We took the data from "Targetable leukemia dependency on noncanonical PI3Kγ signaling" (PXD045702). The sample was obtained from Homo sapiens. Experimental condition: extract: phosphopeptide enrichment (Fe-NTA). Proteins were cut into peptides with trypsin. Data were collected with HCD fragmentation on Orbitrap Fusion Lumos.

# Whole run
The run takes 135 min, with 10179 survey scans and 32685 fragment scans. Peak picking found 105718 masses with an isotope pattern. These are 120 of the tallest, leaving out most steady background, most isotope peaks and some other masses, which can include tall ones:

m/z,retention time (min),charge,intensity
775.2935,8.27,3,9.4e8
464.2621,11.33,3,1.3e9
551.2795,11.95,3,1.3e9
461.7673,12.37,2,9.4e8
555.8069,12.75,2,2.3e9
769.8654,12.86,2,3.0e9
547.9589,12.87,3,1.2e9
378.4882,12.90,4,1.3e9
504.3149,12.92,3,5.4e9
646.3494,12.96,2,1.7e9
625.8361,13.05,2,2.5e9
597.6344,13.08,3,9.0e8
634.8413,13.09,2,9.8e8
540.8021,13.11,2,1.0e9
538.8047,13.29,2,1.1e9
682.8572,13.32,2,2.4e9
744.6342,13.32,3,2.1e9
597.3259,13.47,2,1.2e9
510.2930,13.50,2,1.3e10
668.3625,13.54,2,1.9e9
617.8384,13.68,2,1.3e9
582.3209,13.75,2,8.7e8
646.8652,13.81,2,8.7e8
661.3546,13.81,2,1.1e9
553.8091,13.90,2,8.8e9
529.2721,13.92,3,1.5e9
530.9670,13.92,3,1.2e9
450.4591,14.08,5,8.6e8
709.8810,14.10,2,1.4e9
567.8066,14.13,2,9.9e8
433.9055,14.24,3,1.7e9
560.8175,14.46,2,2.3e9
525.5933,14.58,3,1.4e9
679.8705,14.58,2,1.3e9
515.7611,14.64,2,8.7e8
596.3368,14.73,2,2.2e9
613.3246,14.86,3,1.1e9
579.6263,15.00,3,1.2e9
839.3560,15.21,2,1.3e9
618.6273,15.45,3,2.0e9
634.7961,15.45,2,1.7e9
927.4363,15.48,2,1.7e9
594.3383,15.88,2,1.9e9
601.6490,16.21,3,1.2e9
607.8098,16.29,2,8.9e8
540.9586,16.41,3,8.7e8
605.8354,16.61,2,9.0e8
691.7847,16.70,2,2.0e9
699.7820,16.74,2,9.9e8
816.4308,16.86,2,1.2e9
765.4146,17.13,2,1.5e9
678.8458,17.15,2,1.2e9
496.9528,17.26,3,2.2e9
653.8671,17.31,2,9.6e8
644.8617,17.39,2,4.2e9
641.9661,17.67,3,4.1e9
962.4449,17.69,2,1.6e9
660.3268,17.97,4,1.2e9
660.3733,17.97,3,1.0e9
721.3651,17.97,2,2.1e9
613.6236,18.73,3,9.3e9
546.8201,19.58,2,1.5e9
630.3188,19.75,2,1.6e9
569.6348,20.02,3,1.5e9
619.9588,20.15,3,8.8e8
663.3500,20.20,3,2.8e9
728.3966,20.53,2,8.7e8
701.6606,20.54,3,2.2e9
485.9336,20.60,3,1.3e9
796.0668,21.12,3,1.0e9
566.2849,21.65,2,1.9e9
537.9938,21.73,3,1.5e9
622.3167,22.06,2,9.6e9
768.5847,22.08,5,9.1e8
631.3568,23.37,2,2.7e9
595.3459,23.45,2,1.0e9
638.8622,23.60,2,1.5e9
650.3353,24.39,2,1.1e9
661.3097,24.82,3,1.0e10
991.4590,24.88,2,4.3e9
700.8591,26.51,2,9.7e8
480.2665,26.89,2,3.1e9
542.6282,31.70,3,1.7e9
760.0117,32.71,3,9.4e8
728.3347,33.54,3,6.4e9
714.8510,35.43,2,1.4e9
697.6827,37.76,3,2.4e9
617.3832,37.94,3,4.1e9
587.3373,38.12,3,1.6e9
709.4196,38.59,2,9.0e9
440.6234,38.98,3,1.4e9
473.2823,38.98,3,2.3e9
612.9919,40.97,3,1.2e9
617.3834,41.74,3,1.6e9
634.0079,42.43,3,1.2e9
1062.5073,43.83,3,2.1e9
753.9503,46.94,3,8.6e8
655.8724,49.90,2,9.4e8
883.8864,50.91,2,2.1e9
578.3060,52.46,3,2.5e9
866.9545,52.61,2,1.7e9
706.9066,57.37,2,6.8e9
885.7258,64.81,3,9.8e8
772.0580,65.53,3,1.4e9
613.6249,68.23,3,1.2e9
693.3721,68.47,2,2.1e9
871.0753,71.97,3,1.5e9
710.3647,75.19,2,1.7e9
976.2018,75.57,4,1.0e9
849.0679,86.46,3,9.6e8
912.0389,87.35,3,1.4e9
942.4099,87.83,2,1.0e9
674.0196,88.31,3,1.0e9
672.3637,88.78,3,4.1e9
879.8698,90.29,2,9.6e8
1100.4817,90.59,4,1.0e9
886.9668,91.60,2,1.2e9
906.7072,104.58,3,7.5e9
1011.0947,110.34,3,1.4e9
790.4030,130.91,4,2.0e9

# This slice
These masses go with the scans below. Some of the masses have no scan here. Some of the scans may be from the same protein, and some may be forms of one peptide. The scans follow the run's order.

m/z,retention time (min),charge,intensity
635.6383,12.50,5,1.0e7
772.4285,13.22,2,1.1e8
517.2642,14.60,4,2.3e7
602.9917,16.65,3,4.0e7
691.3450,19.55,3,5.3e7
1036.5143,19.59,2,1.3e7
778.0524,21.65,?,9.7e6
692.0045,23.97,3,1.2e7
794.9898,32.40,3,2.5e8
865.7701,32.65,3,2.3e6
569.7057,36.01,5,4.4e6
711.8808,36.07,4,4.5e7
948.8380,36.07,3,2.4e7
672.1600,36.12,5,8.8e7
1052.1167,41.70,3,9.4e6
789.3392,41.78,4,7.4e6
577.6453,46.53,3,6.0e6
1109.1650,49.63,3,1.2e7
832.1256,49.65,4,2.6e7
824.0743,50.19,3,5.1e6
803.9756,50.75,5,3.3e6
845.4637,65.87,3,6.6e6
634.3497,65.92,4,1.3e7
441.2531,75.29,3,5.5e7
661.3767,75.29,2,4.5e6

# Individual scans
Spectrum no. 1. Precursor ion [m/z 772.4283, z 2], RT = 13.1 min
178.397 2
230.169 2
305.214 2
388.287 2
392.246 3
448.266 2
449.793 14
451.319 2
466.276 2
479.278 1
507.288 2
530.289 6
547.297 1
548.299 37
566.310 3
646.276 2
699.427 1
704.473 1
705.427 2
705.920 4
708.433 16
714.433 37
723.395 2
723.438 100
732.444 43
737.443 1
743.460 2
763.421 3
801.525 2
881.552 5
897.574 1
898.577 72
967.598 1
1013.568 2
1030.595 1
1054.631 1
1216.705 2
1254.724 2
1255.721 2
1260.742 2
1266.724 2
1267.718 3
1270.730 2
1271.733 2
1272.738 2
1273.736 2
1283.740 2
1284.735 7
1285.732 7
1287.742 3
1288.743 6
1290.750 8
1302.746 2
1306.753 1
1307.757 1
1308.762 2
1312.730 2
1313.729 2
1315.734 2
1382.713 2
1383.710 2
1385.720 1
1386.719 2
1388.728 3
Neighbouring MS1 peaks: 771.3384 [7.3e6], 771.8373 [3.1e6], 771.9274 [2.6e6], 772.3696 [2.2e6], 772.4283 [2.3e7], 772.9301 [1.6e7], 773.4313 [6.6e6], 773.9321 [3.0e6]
Proposed peptides:
* [TMTpro]-SSS[Phospho]PPPRK[TMTpro]	confident
Peak labels:
- 305.214: cleaved tag
- 392.246: b1
- 448.266: PPPR internal
- 449.793: y5^2
- 451.319: y1
- 479.278: b2
- 548.299: b3-H3PO4
- 646.276: b3
- 704.473: y3
- 723.438: p-H3PO4^2
- 763.421: p-H2O^2
- 801.525: y4
- 881.552: y5-NH3
- 898.577: y5
- 967.598: y6-H3PO4
- 1054.631: y7-H3PO4

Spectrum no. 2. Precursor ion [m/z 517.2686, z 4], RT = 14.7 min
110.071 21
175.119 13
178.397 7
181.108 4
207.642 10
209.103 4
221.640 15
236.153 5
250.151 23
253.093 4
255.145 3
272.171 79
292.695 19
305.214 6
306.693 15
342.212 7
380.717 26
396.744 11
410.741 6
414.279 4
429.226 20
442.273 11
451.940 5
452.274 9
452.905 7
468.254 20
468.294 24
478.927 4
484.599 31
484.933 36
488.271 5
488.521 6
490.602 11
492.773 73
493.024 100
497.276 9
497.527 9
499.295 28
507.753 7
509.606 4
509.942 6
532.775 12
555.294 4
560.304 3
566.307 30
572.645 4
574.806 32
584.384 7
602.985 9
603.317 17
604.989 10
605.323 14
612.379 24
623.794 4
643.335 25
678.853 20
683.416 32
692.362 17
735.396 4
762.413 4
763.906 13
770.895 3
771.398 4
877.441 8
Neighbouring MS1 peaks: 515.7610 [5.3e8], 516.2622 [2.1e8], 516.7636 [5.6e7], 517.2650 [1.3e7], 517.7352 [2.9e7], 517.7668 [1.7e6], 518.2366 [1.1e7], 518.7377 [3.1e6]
Proposed peptides:
* [TMTpro]-HGLAHDEMK[TMTpro]S[Phospho]PR	confident
Peak labels:
- 110.071: imm. H
- 175.119: y1
- 181.108: AH-CO internal
- 209.103: AH internal
- 221.640: b1^2
- 250.151: b2^2
- 253.093: HD internal
- 255.145: y2-NH3
- 272.171: y2
- 305.214: cleaved tag
- 306.693: b3^2
- 342.212: b4^2
- 410.741: b5^2
- 414.279: a1
- 442.273: b1
- 468.254: b6^2
- 492.773: p-H3PO4^4
- 493.024: p-H3PO4^4 iso1
- 499.295: b2
- 532.775: b7^2
- 574.806: y7-H3PO4^2
- 584.384: a3
- 612.379: b3
- 623.794: y7^2
- 643.335: y8-H3PO4^2
- 678.853: y9-H3PO4^2
- 683.416: b4
- 735.396: y10-H3PO4^2
- 763.906: y11-H3PO4^2

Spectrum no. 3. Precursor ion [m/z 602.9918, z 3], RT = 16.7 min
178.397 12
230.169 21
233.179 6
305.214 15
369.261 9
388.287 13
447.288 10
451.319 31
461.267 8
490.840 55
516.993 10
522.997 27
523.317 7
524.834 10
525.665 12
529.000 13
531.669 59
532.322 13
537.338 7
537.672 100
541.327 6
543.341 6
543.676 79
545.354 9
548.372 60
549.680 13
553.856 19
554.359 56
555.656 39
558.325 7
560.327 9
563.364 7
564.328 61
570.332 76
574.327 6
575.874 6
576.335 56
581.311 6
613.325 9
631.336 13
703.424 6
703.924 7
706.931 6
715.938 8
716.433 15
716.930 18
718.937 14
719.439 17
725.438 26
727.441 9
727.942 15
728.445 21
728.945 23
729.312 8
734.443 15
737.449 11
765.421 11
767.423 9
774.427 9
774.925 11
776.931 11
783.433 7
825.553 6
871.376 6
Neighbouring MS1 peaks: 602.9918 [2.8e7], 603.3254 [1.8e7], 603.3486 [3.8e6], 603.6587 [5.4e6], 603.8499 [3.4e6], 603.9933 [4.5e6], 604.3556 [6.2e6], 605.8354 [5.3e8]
Proposed peptides:
* [TMTpro]-K[TMTpro]SS[Phospho]TS[Phospho]PK[TMTpro]	likely
* [TMTpro]-K[TMTpro]S[Phospho]STS[Phospho]PK[TMTpro]	unlikely
* [TMTpro]-K[TMTpro]SS[Phospho]T[Phospho]SPK[TMTpro]	unlikely
Same sequence; the site is what is uncertain.
Peak labels (first sequence):
- 305.214: cleaved tag
- 369.261: b1^2
- 447.288: b3-H3PO4^2
- 451.319: y1
- 548.372: y2
- 570.332: p-H3PO4^3
- 581.311: b5-H3PO4^2

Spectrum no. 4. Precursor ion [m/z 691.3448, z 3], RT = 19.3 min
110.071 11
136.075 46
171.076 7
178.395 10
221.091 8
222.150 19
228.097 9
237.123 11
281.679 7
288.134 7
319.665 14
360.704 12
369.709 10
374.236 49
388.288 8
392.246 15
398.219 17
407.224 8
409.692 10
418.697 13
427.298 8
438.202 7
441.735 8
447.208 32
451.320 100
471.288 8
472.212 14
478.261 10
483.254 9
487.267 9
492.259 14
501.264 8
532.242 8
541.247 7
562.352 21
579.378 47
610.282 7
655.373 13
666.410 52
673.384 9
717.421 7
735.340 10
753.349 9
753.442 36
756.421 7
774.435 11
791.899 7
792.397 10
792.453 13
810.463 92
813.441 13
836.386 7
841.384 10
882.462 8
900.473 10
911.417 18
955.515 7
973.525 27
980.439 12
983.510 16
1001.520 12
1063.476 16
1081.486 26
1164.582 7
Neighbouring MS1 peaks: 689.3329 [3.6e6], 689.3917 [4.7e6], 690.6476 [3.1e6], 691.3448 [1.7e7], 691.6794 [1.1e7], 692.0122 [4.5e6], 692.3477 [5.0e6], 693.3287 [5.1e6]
Proposed peptides:
* [TMTpro]-S[Phospho]PPSTGSTYGSSQK[TMTpro]	confident
Peak labels:
- 136.075: imm. Y
- 221.091: YG internal
- 281.679: y2-NH3^2
- 451.320: y1
- 471.288: b2-H3PO4
- 472.212: b1
- 478.261: y6-H2O^2
- 487.267: y6^2
- 562.352: y2-NH3
- 579.378: y2
- 655.373: b4-H3PO4
- 666.410: y3
- 735.340: b4-H2O
- 753.349: b4
- 753.442: y4
- 756.421: b5-H3PO4
- 791.899: y13-H2O^2
- 792.397: y13-NH3^2
- 792.453: y5-H2O
- 810.463: y5
- 813.441: b6-H3PO4
- 836.386: b5-H2O
- 900.473: b7-H3PO4
- 911.417: b6
- 955.515: y6-H2O
- 973.525: y6
- 980.439: b7-H2O
- 1001.520: b8-H3PO4
- 1081.486: b8-H2O
- 1164.582: b9-H3PO4

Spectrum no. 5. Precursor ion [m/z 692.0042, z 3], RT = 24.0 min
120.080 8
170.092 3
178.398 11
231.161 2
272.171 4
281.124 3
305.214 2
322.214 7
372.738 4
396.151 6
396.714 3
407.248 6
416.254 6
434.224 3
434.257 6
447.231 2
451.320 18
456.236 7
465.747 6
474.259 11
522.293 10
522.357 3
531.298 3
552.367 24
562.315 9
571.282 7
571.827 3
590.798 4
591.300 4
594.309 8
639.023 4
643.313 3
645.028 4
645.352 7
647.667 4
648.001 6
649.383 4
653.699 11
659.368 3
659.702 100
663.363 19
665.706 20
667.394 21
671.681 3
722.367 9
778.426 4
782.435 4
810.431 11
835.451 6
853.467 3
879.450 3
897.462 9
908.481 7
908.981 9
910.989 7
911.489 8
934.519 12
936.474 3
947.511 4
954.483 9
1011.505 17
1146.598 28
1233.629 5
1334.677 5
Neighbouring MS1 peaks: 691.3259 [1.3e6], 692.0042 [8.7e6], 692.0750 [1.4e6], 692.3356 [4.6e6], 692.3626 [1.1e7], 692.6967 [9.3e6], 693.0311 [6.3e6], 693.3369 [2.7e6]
Proposed peptides:
* [TMTpro]-EQTFSGGTS[Phospho]QDTK[TMTpro]	likely
* [TMTpro]-EQTFSGGT[Phospho]SQDTK[TMTpro]	unlikely
Same sequence; the site is what is uncertain.
Peak labels (first sequence):
- 120.080: imm. F
- 305.214: cleaved tag
- 434.257: b1
- 451.320: y1
- 552.367: y2
- 562.315: b2
- 645.352: b3-H2O
- 649.383: y3-H2O
- 663.363: b3
- 667.394: y3
- 778.426: y4-NH3
- 782.435: a4
- 810.431: b4
- 879.450: b5-H2O
- 897.462: b5
- 936.474: b6-H2O
- 954.483: b6
- 1011.505: b7

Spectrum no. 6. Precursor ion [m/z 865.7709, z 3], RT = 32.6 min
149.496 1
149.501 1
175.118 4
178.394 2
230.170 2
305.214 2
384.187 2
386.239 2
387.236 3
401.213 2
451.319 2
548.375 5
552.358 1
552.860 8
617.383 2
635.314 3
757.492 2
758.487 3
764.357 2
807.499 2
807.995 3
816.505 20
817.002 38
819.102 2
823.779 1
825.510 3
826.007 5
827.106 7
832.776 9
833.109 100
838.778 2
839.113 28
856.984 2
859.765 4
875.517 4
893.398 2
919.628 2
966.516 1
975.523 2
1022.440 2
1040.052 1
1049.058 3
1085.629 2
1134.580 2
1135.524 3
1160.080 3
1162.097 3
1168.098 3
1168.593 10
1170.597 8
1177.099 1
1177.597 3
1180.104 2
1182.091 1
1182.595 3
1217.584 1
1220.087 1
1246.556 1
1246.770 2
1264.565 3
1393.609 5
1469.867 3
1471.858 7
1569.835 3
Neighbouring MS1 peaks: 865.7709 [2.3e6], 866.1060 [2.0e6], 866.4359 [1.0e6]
Proposed peptides:
* [TMTpro]-QRK[TMTpro]T[Phospho]EELEEESFPER	confident
Peak labels:
- 175.118: y1
- 305.214: cleaved tag
- 384.187: y3-NH3
- 401.213: y3
- 552.860: b4-H3PO4^2
- 617.383: b5-H3PO4^2
- 635.314: y5
- 764.357: y6
- 833.109: p-H3PO4^3
- 859.765: p-H2O^3
- 893.398: y7
- 975.523: b11-H3PO4^2
- 1022.440: y8
- 1049.058: b12-H3PO4^2
- 1135.524: y9
- 1162.097: b14-H3PO4^2
- 1246.556: y10-H2O
- 1264.565: y10
- 1393.609: y11

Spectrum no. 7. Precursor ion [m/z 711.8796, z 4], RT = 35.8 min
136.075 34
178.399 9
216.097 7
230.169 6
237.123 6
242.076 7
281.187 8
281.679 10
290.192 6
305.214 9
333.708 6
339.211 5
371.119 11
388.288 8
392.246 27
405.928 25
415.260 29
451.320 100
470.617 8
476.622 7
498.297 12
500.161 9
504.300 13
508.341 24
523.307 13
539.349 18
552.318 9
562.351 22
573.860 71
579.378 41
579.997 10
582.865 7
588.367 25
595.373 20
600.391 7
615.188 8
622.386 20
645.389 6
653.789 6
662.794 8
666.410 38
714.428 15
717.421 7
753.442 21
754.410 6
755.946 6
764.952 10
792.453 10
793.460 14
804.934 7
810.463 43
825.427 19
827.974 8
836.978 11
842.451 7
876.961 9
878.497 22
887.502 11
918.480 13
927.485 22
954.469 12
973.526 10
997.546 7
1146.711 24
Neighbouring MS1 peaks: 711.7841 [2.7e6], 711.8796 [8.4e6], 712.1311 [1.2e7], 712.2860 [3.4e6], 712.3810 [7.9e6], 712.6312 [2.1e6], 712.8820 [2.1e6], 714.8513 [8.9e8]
Relative to scan 4, the neutral mass is about 772.48 Da heavier. Recurring here: that scan's y1, y2, y3, y4, y5 and y6.
Proposed peptides:
* [TMTpro]-SPVGK[TMTpro]S[Phospho]PPSTGSTYGSSQK[TMTpro]	confident
Peak labels:
- 136.075: imm. Y
- 216.097: SQ internal
- 281.679: y2-NH3^2
- 290.192: y2^2
- 305.214: cleaved tag
- 333.708: y3^2
- 392.246: b1
- 451.320: y1
- 539.349: b5^2
- 562.351: y2-NH3
- 573.860: b6-H3PO4^2
- 579.378: y2
- 588.367: b3
- 622.386: b7-H3PO4^2
- 645.389: b4
- 666.410: y3
- 714.428: b9-H3PO4^2
- 753.442: y4
- 754.410: b9-H2O^2
- 764.952: b10-H3PO4^2
- 792.453: y5-H2O
- 793.460: b11-H3PO4^2
- 804.934: b10-H2O^2
- 810.463: y5
- 836.978: b12-H3PO4^2
- 842.451: b11^2
- 876.961: b12-H2O^2
- 887.502: b13-H3PO4^2
- 927.485: b13-H2O^2
- 973.526: y6
- 997.546: b15-H3PO4^2
- 1146.711: b6-H3PO4

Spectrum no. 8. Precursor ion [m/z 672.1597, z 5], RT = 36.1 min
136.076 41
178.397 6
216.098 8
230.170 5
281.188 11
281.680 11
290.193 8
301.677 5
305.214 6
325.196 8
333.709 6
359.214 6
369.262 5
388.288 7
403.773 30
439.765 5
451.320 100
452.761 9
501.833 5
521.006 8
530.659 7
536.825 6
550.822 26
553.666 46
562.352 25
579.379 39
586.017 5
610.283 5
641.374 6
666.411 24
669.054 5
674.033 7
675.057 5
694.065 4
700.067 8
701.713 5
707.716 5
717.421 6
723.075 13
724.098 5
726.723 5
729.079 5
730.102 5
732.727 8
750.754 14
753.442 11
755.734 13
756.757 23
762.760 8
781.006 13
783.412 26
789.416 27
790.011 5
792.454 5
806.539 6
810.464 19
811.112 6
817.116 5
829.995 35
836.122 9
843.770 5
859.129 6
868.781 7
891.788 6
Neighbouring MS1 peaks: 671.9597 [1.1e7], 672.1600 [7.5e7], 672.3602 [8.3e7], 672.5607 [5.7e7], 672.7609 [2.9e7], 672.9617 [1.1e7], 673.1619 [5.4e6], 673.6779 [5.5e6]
Against scan 7, this peptide measures about 512.27 Da heavier. The peaks in common include scan 7's y1, y2, y2^2, y3, y3^2, y4 and y5.
Proposed peptides:
* [TMTpro]-K[TMTpro]S[Phospho]PVGK[TMTpro]S[Phospho]PPSTGSTYGSSQK[TMTpro]	likely
* [TMTpro]-K[TMTpro]S[Phospho]PVGK[TMTpro]SPPS[Phospho]TGSTYGSSQK[TMTpro]	unlikely
* [TMTpro]-K[TMTpro]S[Phospho]PVGK[TMTpro]SPPSTGS[Phospho]TYGSSQK[TMTpro]	unlikely
Same sequence; the site is what is uncertain.
Peak labels (first sequence):
- 136.076: imm. Y
- 216.098: SQ internal
- 281.680: y2-NH3^2
- 290.193: y2^2
- 305.214: cleaved tag
- 325.196: y3-NH3^2
- 333.709: y3^2
- 369.262: b1^2
- 403.773: b2-H3PO4^2
- 451.320: y1
- 452.761: b2^2
- 501.833: b4-H3PO4^2
- 530.659: b6^3
- 550.822: b4^2
- 562.352: y2-NH3
- 579.379: y2
- 666.411: y3
- 732.727: b12^3
- 753.442: y4
- 792.454: y5-H2O
- 806.539: b2-H3PO4
- 810.464: y5
- 829.995: b7-H3PO4^2
- 868.781: b16^3

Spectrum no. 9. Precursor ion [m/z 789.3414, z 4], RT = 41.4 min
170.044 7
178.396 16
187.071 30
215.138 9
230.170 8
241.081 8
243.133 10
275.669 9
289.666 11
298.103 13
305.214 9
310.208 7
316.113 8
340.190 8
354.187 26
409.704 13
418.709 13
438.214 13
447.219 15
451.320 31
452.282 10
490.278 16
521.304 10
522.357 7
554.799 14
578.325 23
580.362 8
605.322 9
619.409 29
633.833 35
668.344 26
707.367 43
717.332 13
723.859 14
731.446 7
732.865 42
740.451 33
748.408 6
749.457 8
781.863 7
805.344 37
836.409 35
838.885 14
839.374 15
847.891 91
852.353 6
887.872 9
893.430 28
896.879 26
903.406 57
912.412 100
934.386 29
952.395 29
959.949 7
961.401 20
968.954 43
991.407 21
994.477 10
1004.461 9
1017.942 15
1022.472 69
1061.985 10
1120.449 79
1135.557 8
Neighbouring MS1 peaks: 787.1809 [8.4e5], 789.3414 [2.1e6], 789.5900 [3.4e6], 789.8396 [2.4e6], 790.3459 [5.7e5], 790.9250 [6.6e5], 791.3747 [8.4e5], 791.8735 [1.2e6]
Proposed peptides:
* [TMTpro]-FS[Phospho]GEEGEIEDDES[Phospho]GTENREEK[TMTpro]	confident
Peak labels:
- 187.071: GE internal
- 215.138: EI-CO internal
- 243.133: EI internal
- 298.103: GEE-H2O internal
- 305.214: cleaved tag
- 316.113: GEE internal
- 451.320: y1
- 452.282: b1
- 490.278: y5^2
- 521.304: b2-H3PO4
- 554.799: y6^2
- 578.325: b3-H3PO4
- 580.362: y2
- 605.322: y7^2
- 633.833: y8^2
- 668.344: y9-H3PO4^2
- 707.367: b4-H3PO4
- 717.332: y9^2
- 732.865: y10-H3PO4^2
- 805.344: b4
- 836.409: b5-H3PO4
- 839.374: y11^2
- 847.891: y12-H3PO4^2
- 887.872: y12-H2O^2
- 893.430: b6-H3PO4
- 896.879: y12^2
- 912.412: y13-H3PO4^2
- 934.386: b5
- 952.395: y13-H2O^2
- 961.401: y13^2
- 968.954: y14-H3PO4^2
- 991.407: b6
- 1017.942: y14^2
- 1022.472: b7-H3PO4
- 1061.985: y16-H3PO4^2
- 1120.449: b7
- 1135.557: b8-H3PO4

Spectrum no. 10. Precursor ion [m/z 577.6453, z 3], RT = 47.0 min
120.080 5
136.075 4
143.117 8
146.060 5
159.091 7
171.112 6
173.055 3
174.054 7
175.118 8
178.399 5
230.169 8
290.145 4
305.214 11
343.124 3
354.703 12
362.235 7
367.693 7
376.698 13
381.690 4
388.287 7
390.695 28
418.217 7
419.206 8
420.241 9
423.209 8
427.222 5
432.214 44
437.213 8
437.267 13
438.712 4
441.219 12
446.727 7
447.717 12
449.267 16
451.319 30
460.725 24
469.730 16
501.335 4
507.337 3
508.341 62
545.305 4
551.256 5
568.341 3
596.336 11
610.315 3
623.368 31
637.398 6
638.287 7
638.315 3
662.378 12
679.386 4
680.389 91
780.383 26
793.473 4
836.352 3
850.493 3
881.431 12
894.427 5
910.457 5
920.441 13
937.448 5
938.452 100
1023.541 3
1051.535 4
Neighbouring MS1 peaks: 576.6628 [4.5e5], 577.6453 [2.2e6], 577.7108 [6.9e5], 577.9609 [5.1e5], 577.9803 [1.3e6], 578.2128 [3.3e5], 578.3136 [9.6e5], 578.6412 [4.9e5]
Proposed peptides:
* [TMTpro]-GSFS[Dehydrated]DTGLGDGK[TMTpro]	probable
Peak labels:
- 120.080: imm. F
- 143.117: GL-CO internal
- 171.112: GL internal
- 173.055: GD internal
- 305.214: cleaved tag
- 343.124: S[Dehydrated]DTG internal
- 362.235: b1
- 449.267: b2
- 451.319: y1
- 508.341: y2
- 568.341: a3
- 596.336: b3
- 623.368: y3
- 662.378: y4-H2O
- 680.389: y4
- 780.383: b5
- 793.473: y5
- 850.493: y6
- 881.431: b6
- 910.457: a7
- 920.441: b7-H2O
- 938.452: b7
- 1023.541: a8
- 1051.535: b8

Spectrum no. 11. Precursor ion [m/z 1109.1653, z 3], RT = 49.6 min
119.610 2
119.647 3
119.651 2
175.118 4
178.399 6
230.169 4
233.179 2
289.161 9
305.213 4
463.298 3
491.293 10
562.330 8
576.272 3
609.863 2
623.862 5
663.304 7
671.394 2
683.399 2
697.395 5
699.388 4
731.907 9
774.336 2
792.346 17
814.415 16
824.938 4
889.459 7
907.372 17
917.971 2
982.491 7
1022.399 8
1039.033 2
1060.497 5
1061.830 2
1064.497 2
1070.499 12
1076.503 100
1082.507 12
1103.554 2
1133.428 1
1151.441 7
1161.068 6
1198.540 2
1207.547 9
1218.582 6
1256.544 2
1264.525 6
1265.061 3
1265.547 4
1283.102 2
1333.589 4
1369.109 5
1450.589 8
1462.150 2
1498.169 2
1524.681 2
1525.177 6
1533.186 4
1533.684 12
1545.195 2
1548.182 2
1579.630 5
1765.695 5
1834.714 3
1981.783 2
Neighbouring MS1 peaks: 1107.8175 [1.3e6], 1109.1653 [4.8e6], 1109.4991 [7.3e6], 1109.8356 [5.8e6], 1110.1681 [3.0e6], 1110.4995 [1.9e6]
Proposed peptides:
* [TMTpro]-WAHDK[TMTpro]FS[Phospho]GEEGEIEDDESGTENR	confident
Peak labels:
- 175.118: y1
- 289.161: y2
- 305.213: cleaved tag
- 463.298: a1
- 491.293: b1
- 562.330: b2
- 576.272: y5
- 623.862: b5^2
- 663.304: y6
- 671.394: a3
- 697.395: b6^2
- 699.388: b3
- 731.907: b7-H3PO4^2
- 774.336: y7-H2O
- 792.346: y7
- 814.415: b4
- 824.938: b9-H3PO4^2
- 889.459: b10-H3PO4^2
- 907.372: y8
- 917.971: b11-H3PO4^2
- 982.491: b12-H3PO4^2
- 1022.399: y9
- 1039.033: b13-H3PO4^2
- 1076.503: p-H3PO4^3
- 1103.554: b14-H3PO4^2
- 1133.428: y10-H2O
- 1151.441: y10
- 1161.068: b15-H3PO4^2
- 1207.547: y19-H3PO4^2
- 1218.582: b16-H3PO4^2
- 1256.544: y19^2
- 1264.525: y11
- 1265.061: y20-H3PO4^2
- 1283.102: b17-H3PO4^2
- 1333.589: y21-H3PO4^2
- 1369.109: y22-H3PO4^2
- 1450.589: y13
- 1579.630: y14
- 1765.695: y16
- 1834.714: y17-H3PO4
- 1981.783: y18-H3PO4

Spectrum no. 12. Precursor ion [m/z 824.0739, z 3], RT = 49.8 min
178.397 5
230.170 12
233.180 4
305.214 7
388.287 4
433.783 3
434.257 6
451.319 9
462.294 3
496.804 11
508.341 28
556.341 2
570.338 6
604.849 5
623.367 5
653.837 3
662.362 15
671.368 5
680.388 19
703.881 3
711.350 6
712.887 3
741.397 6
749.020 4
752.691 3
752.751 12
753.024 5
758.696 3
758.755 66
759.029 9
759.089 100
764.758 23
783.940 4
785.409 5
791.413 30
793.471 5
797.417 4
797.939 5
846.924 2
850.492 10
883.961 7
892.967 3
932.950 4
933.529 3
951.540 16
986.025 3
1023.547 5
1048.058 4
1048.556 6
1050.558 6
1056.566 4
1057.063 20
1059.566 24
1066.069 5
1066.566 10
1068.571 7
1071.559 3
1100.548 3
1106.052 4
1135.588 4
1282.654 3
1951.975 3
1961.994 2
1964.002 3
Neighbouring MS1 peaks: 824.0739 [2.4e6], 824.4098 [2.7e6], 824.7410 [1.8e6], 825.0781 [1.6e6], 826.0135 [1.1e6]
Compared with scan 10, the neutral mass is about 739.29 Da heavier. Recurring here: scan 10's y1, y2, y3, y4, y5 and y6.
Proposed peptides:
* [TMTpro]-EK[TMTpro]GS[Phospho]FS[Phospho]DTGLGDGK[TMTpro]	confident
Peak labels:
- 305.214: cleaved tag
- 433.783: b2^2
- 434.257: b1
- 451.319: y1
- 462.294: b3^2
- 496.804: b4-H3PO4^2
- 508.341: y2
- 570.338: b5-H3PO4^2
- 623.367: y3
- 653.837: b6-H3PO4^2
- 680.388: y4
- 711.350: b7-H3PO4^2
- 791.413: p-H3PO4^3
- 793.471: y5
- 846.924: b10-H3PO4^2
- 850.492: y6
- 932.950: b12-H3PO4^2
- 933.529: y7-H2O
- 951.540: y7
- 1048.556: y8-H2O
- 1066.566: y8
- 1135.588: y9-H3PO4
- 1282.654: y10-H3PO4

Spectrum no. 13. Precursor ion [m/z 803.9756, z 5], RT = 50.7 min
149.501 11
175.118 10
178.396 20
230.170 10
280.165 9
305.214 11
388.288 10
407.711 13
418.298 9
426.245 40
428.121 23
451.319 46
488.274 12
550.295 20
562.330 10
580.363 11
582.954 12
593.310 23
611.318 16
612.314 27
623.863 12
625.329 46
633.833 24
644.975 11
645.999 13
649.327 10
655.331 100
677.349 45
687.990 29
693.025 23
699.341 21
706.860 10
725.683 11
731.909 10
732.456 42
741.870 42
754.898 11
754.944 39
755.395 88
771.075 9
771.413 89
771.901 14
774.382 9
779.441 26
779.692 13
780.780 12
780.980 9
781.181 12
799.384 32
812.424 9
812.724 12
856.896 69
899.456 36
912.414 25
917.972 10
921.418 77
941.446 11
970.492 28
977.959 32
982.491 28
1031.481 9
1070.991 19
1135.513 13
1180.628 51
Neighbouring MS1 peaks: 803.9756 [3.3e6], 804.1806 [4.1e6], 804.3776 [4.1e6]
Against scan 9, this peptide measures about 861.51 Da heavier. Recurring here: scan 9's y1, y2 and y8^2.
Proposed peptides:
* [TMTpro]-WAHDK[TMTpro]FS[Phospho]GEEGEIEDDESGTENREEK[TMTpro]	confident
Peak labels:
- 305.214: cleaved tag
- 407.711: b4^2
- 451.319: y1
- 562.330: b2
- 580.363: y2
- 582.954: b9^3
- 623.863: b5^2
- 633.833: y8^2
- 644.975: b11^3
- 677.349: y9^2
- 687.990: b12^3
- 725.683: b13^3
- 731.909: b7-H3PO4^2
- 741.870: y10^2
- 799.384: y11^2
- 856.896: y12^2
- 912.414: y13-H2O^2
- 917.972: b11-H3PO4^2
- 921.418: y13^2
- 977.959: y14^2
- 982.491: b12-H3PO4^2
- 1031.481: b12^2
- 1070.991: y16^2
- 1135.513: y17^2

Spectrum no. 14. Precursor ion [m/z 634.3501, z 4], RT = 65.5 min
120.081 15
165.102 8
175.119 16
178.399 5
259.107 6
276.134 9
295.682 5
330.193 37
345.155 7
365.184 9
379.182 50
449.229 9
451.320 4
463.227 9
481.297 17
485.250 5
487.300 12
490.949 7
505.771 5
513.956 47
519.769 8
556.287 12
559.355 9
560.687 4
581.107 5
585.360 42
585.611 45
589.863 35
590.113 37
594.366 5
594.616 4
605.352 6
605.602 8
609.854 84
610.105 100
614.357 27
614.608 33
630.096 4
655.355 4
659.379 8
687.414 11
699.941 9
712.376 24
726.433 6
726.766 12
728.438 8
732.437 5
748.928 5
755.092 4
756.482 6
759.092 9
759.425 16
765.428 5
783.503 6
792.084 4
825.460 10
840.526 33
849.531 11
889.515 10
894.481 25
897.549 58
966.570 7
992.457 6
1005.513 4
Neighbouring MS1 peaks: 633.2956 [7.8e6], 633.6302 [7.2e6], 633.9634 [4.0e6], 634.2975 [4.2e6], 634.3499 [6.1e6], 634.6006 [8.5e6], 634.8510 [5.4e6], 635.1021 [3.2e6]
Proposed peptides:
* [TMTpro]-ERS[Phospho]PALK[TMTpro]S[Phospho]PLQSVVVR	confident
Peak labels:
- 175.119: y1
- 295.682: b2^2
- 330.193: b3-H3PO4^2
- 379.182: b3^2
- 463.227: b5^2
- 490.949: b7^3
- 519.769: b6^2
- 559.355: y5
- 609.854: p-H3PO4^4
- 610.105: p-H3PO4^4 iso1
- 630.096: p-NH3^4
- 659.379: b3-H3PO4
- 687.414: y6
- 699.941: y10-H3PO4^2
- 748.928: y10^2
- 756.482: y11-H3PO4^2
- 840.526: y13-H3PO4^2
- 889.515: y13^2
- 897.549: y8
- 966.570: y9-H3PO4

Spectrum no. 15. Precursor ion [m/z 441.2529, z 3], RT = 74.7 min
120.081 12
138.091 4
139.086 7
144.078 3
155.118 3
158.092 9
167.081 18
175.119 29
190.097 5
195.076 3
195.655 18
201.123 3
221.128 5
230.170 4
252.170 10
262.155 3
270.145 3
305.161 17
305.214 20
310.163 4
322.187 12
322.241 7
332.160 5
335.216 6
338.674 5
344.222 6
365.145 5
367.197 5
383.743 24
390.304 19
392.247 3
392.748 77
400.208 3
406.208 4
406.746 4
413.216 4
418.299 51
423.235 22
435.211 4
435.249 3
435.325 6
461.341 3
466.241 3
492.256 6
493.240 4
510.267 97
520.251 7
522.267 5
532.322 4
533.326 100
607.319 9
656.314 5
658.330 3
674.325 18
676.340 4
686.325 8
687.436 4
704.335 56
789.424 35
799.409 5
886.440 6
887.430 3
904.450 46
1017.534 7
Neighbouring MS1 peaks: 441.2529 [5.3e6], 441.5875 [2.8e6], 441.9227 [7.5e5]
Proposed peptides:
* [TMTpro]-IDIS[Dehydrated]PSTFR	probable
Peak labels:
- 120.081: imm. F
- 139.086: S[Dehydrated]P-CO internal
- 158.092: y1-NH3
- 167.081: S[Dehydrated]P internal
- 175.119: y1
- 305.161: y2-NH3
- 305.214: cleaved tag
- 322.187: y2
- 338.674: y6^2
- 367.197: IS[Dehydrated]PS internal
- 390.304: a1
- 406.208: y3-NH3
- 418.299: b1
- 423.235: y3
- 435.249: p-H2O^3
- 492.256: y4-H2O
- 493.240: y4-NH3
- 510.267: y4
- 533.326: b2
- 607.319: y5
- 658.330: y6-H2O
- 676.340: y6
- 789.424: y7
- 886.440: y8-H2O
- 887.430: y8-NH3
- 904.450: y8

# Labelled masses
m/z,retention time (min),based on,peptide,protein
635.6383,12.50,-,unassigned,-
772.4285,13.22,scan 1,[TMTpro]-SSS[Phospho]PPPRK[TMTpro],THRAP3
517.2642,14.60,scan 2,[TMTpro]-HGLAHDEMK[TMTpro]S[Phospho]PR,THRAP3
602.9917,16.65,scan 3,[TMTpro]-K[TMTpro]SS[Phospho]TS[Phospho]PK[TMTpro] (site uncertain),THRAP3
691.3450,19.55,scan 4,[TMTpro]-S[Phospho]PPSTGSTYGSSQK[TMTpro],THRAP3
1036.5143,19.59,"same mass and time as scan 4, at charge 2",[TMTpro]-S[Phospho]PPSTGSTYGSSQK[TMTpro],THRAP3
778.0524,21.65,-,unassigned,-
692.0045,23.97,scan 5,[TMTpro]-EQTFSGGTS[Phospho]QDTK[TMTpro] (site uncertain),THRAP3
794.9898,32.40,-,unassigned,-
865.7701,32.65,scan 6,[TMTpro]-QRK[TMTpro]T[Phospho]EELEEESFPER,THRAP3
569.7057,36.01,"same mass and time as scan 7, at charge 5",[TMTpro]-SPVGK[TMTpro]S[Phospho]PPSTGSTYGSSQK[TMTpro],THRAP3
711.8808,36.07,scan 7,[TMTpro]-SPVGK[TMTpro]S[Phospho]PPSTGSTYGSSQK[TMTpro],THRAP3
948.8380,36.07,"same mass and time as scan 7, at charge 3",[TMTpro]-SPVGK[TMTpro]S[Phospho]PPSTGSTYGSSQK[TMTpro],THRAP3
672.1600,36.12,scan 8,[TMTpro]-K[TMTpro]S[Phospho]PVGK[TMTpro]S[Phospho]PPSTGSTYGSSQK[TMTpro] (site uncertain),THRAP3
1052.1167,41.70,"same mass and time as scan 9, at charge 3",[TMTpro]-FS[Phospho]GEEGEIEDDES[Phospho]GTENREEK[TMTpro],THRAP3
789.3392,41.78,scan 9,[TMTpro]-FS[Phospho]GEEGEIEDDES[Phospho]GTENREEK[TMTpro],THRAP3
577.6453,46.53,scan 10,[TMTpro]-GSFS[Dehydrated]DTGLGDGK[TMTpro],THRAP3
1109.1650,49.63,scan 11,[TMTpro]-WAHDK[TMTpro]FS[Phospho]GEEGEIEDDESGTENR,THRAP3
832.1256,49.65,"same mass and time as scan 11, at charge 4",[TMTpro]-WAHDK[TMTpro]FS[Phospho]GEEGEIEDDESGTENR,THRAP3
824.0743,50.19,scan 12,[TMTpro]-EK[TMTpro]GS[Phospho]FS[Phospho]DTGLGDGK[TMTpro],THRAP3
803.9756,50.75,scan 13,[TMTpro]-WAHDK[TMTpro]FS[Phospho]GEEGEIEDDESGTENREEK[TMTpro],THRAP3
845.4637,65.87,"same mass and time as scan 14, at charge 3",[TMTpro]-ERS[Phospho]PALK[TMTpro]S[Phospho]PLQSVVVR,THRAP3
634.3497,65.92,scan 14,[TMTpro]-ERS[Phospho]PALK[TMTpro]S[Phospho]PLQSVVVR,THRAP3
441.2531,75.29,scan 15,[TMTpro]-IDIS[Dehydrated]PSTFR,THRAP3
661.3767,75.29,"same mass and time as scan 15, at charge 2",[TMTpro]-IDIS[Dehydrated]PSTFR,THRAP3

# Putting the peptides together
- Scans 1, 2, 3, 4, 5, 6, 7, 8, 9, 10, 11, 12, 13, 14 and 15: 15 peptides of Thyroid hormone receptor-associated protein 3 (THRAP3, Q9Y2W1). These scans cover residues 203-215, 246-261, 314-333, 374-387, 484-498, 533-540, 679-687, 689-700 and 915-947 of its 955 residues.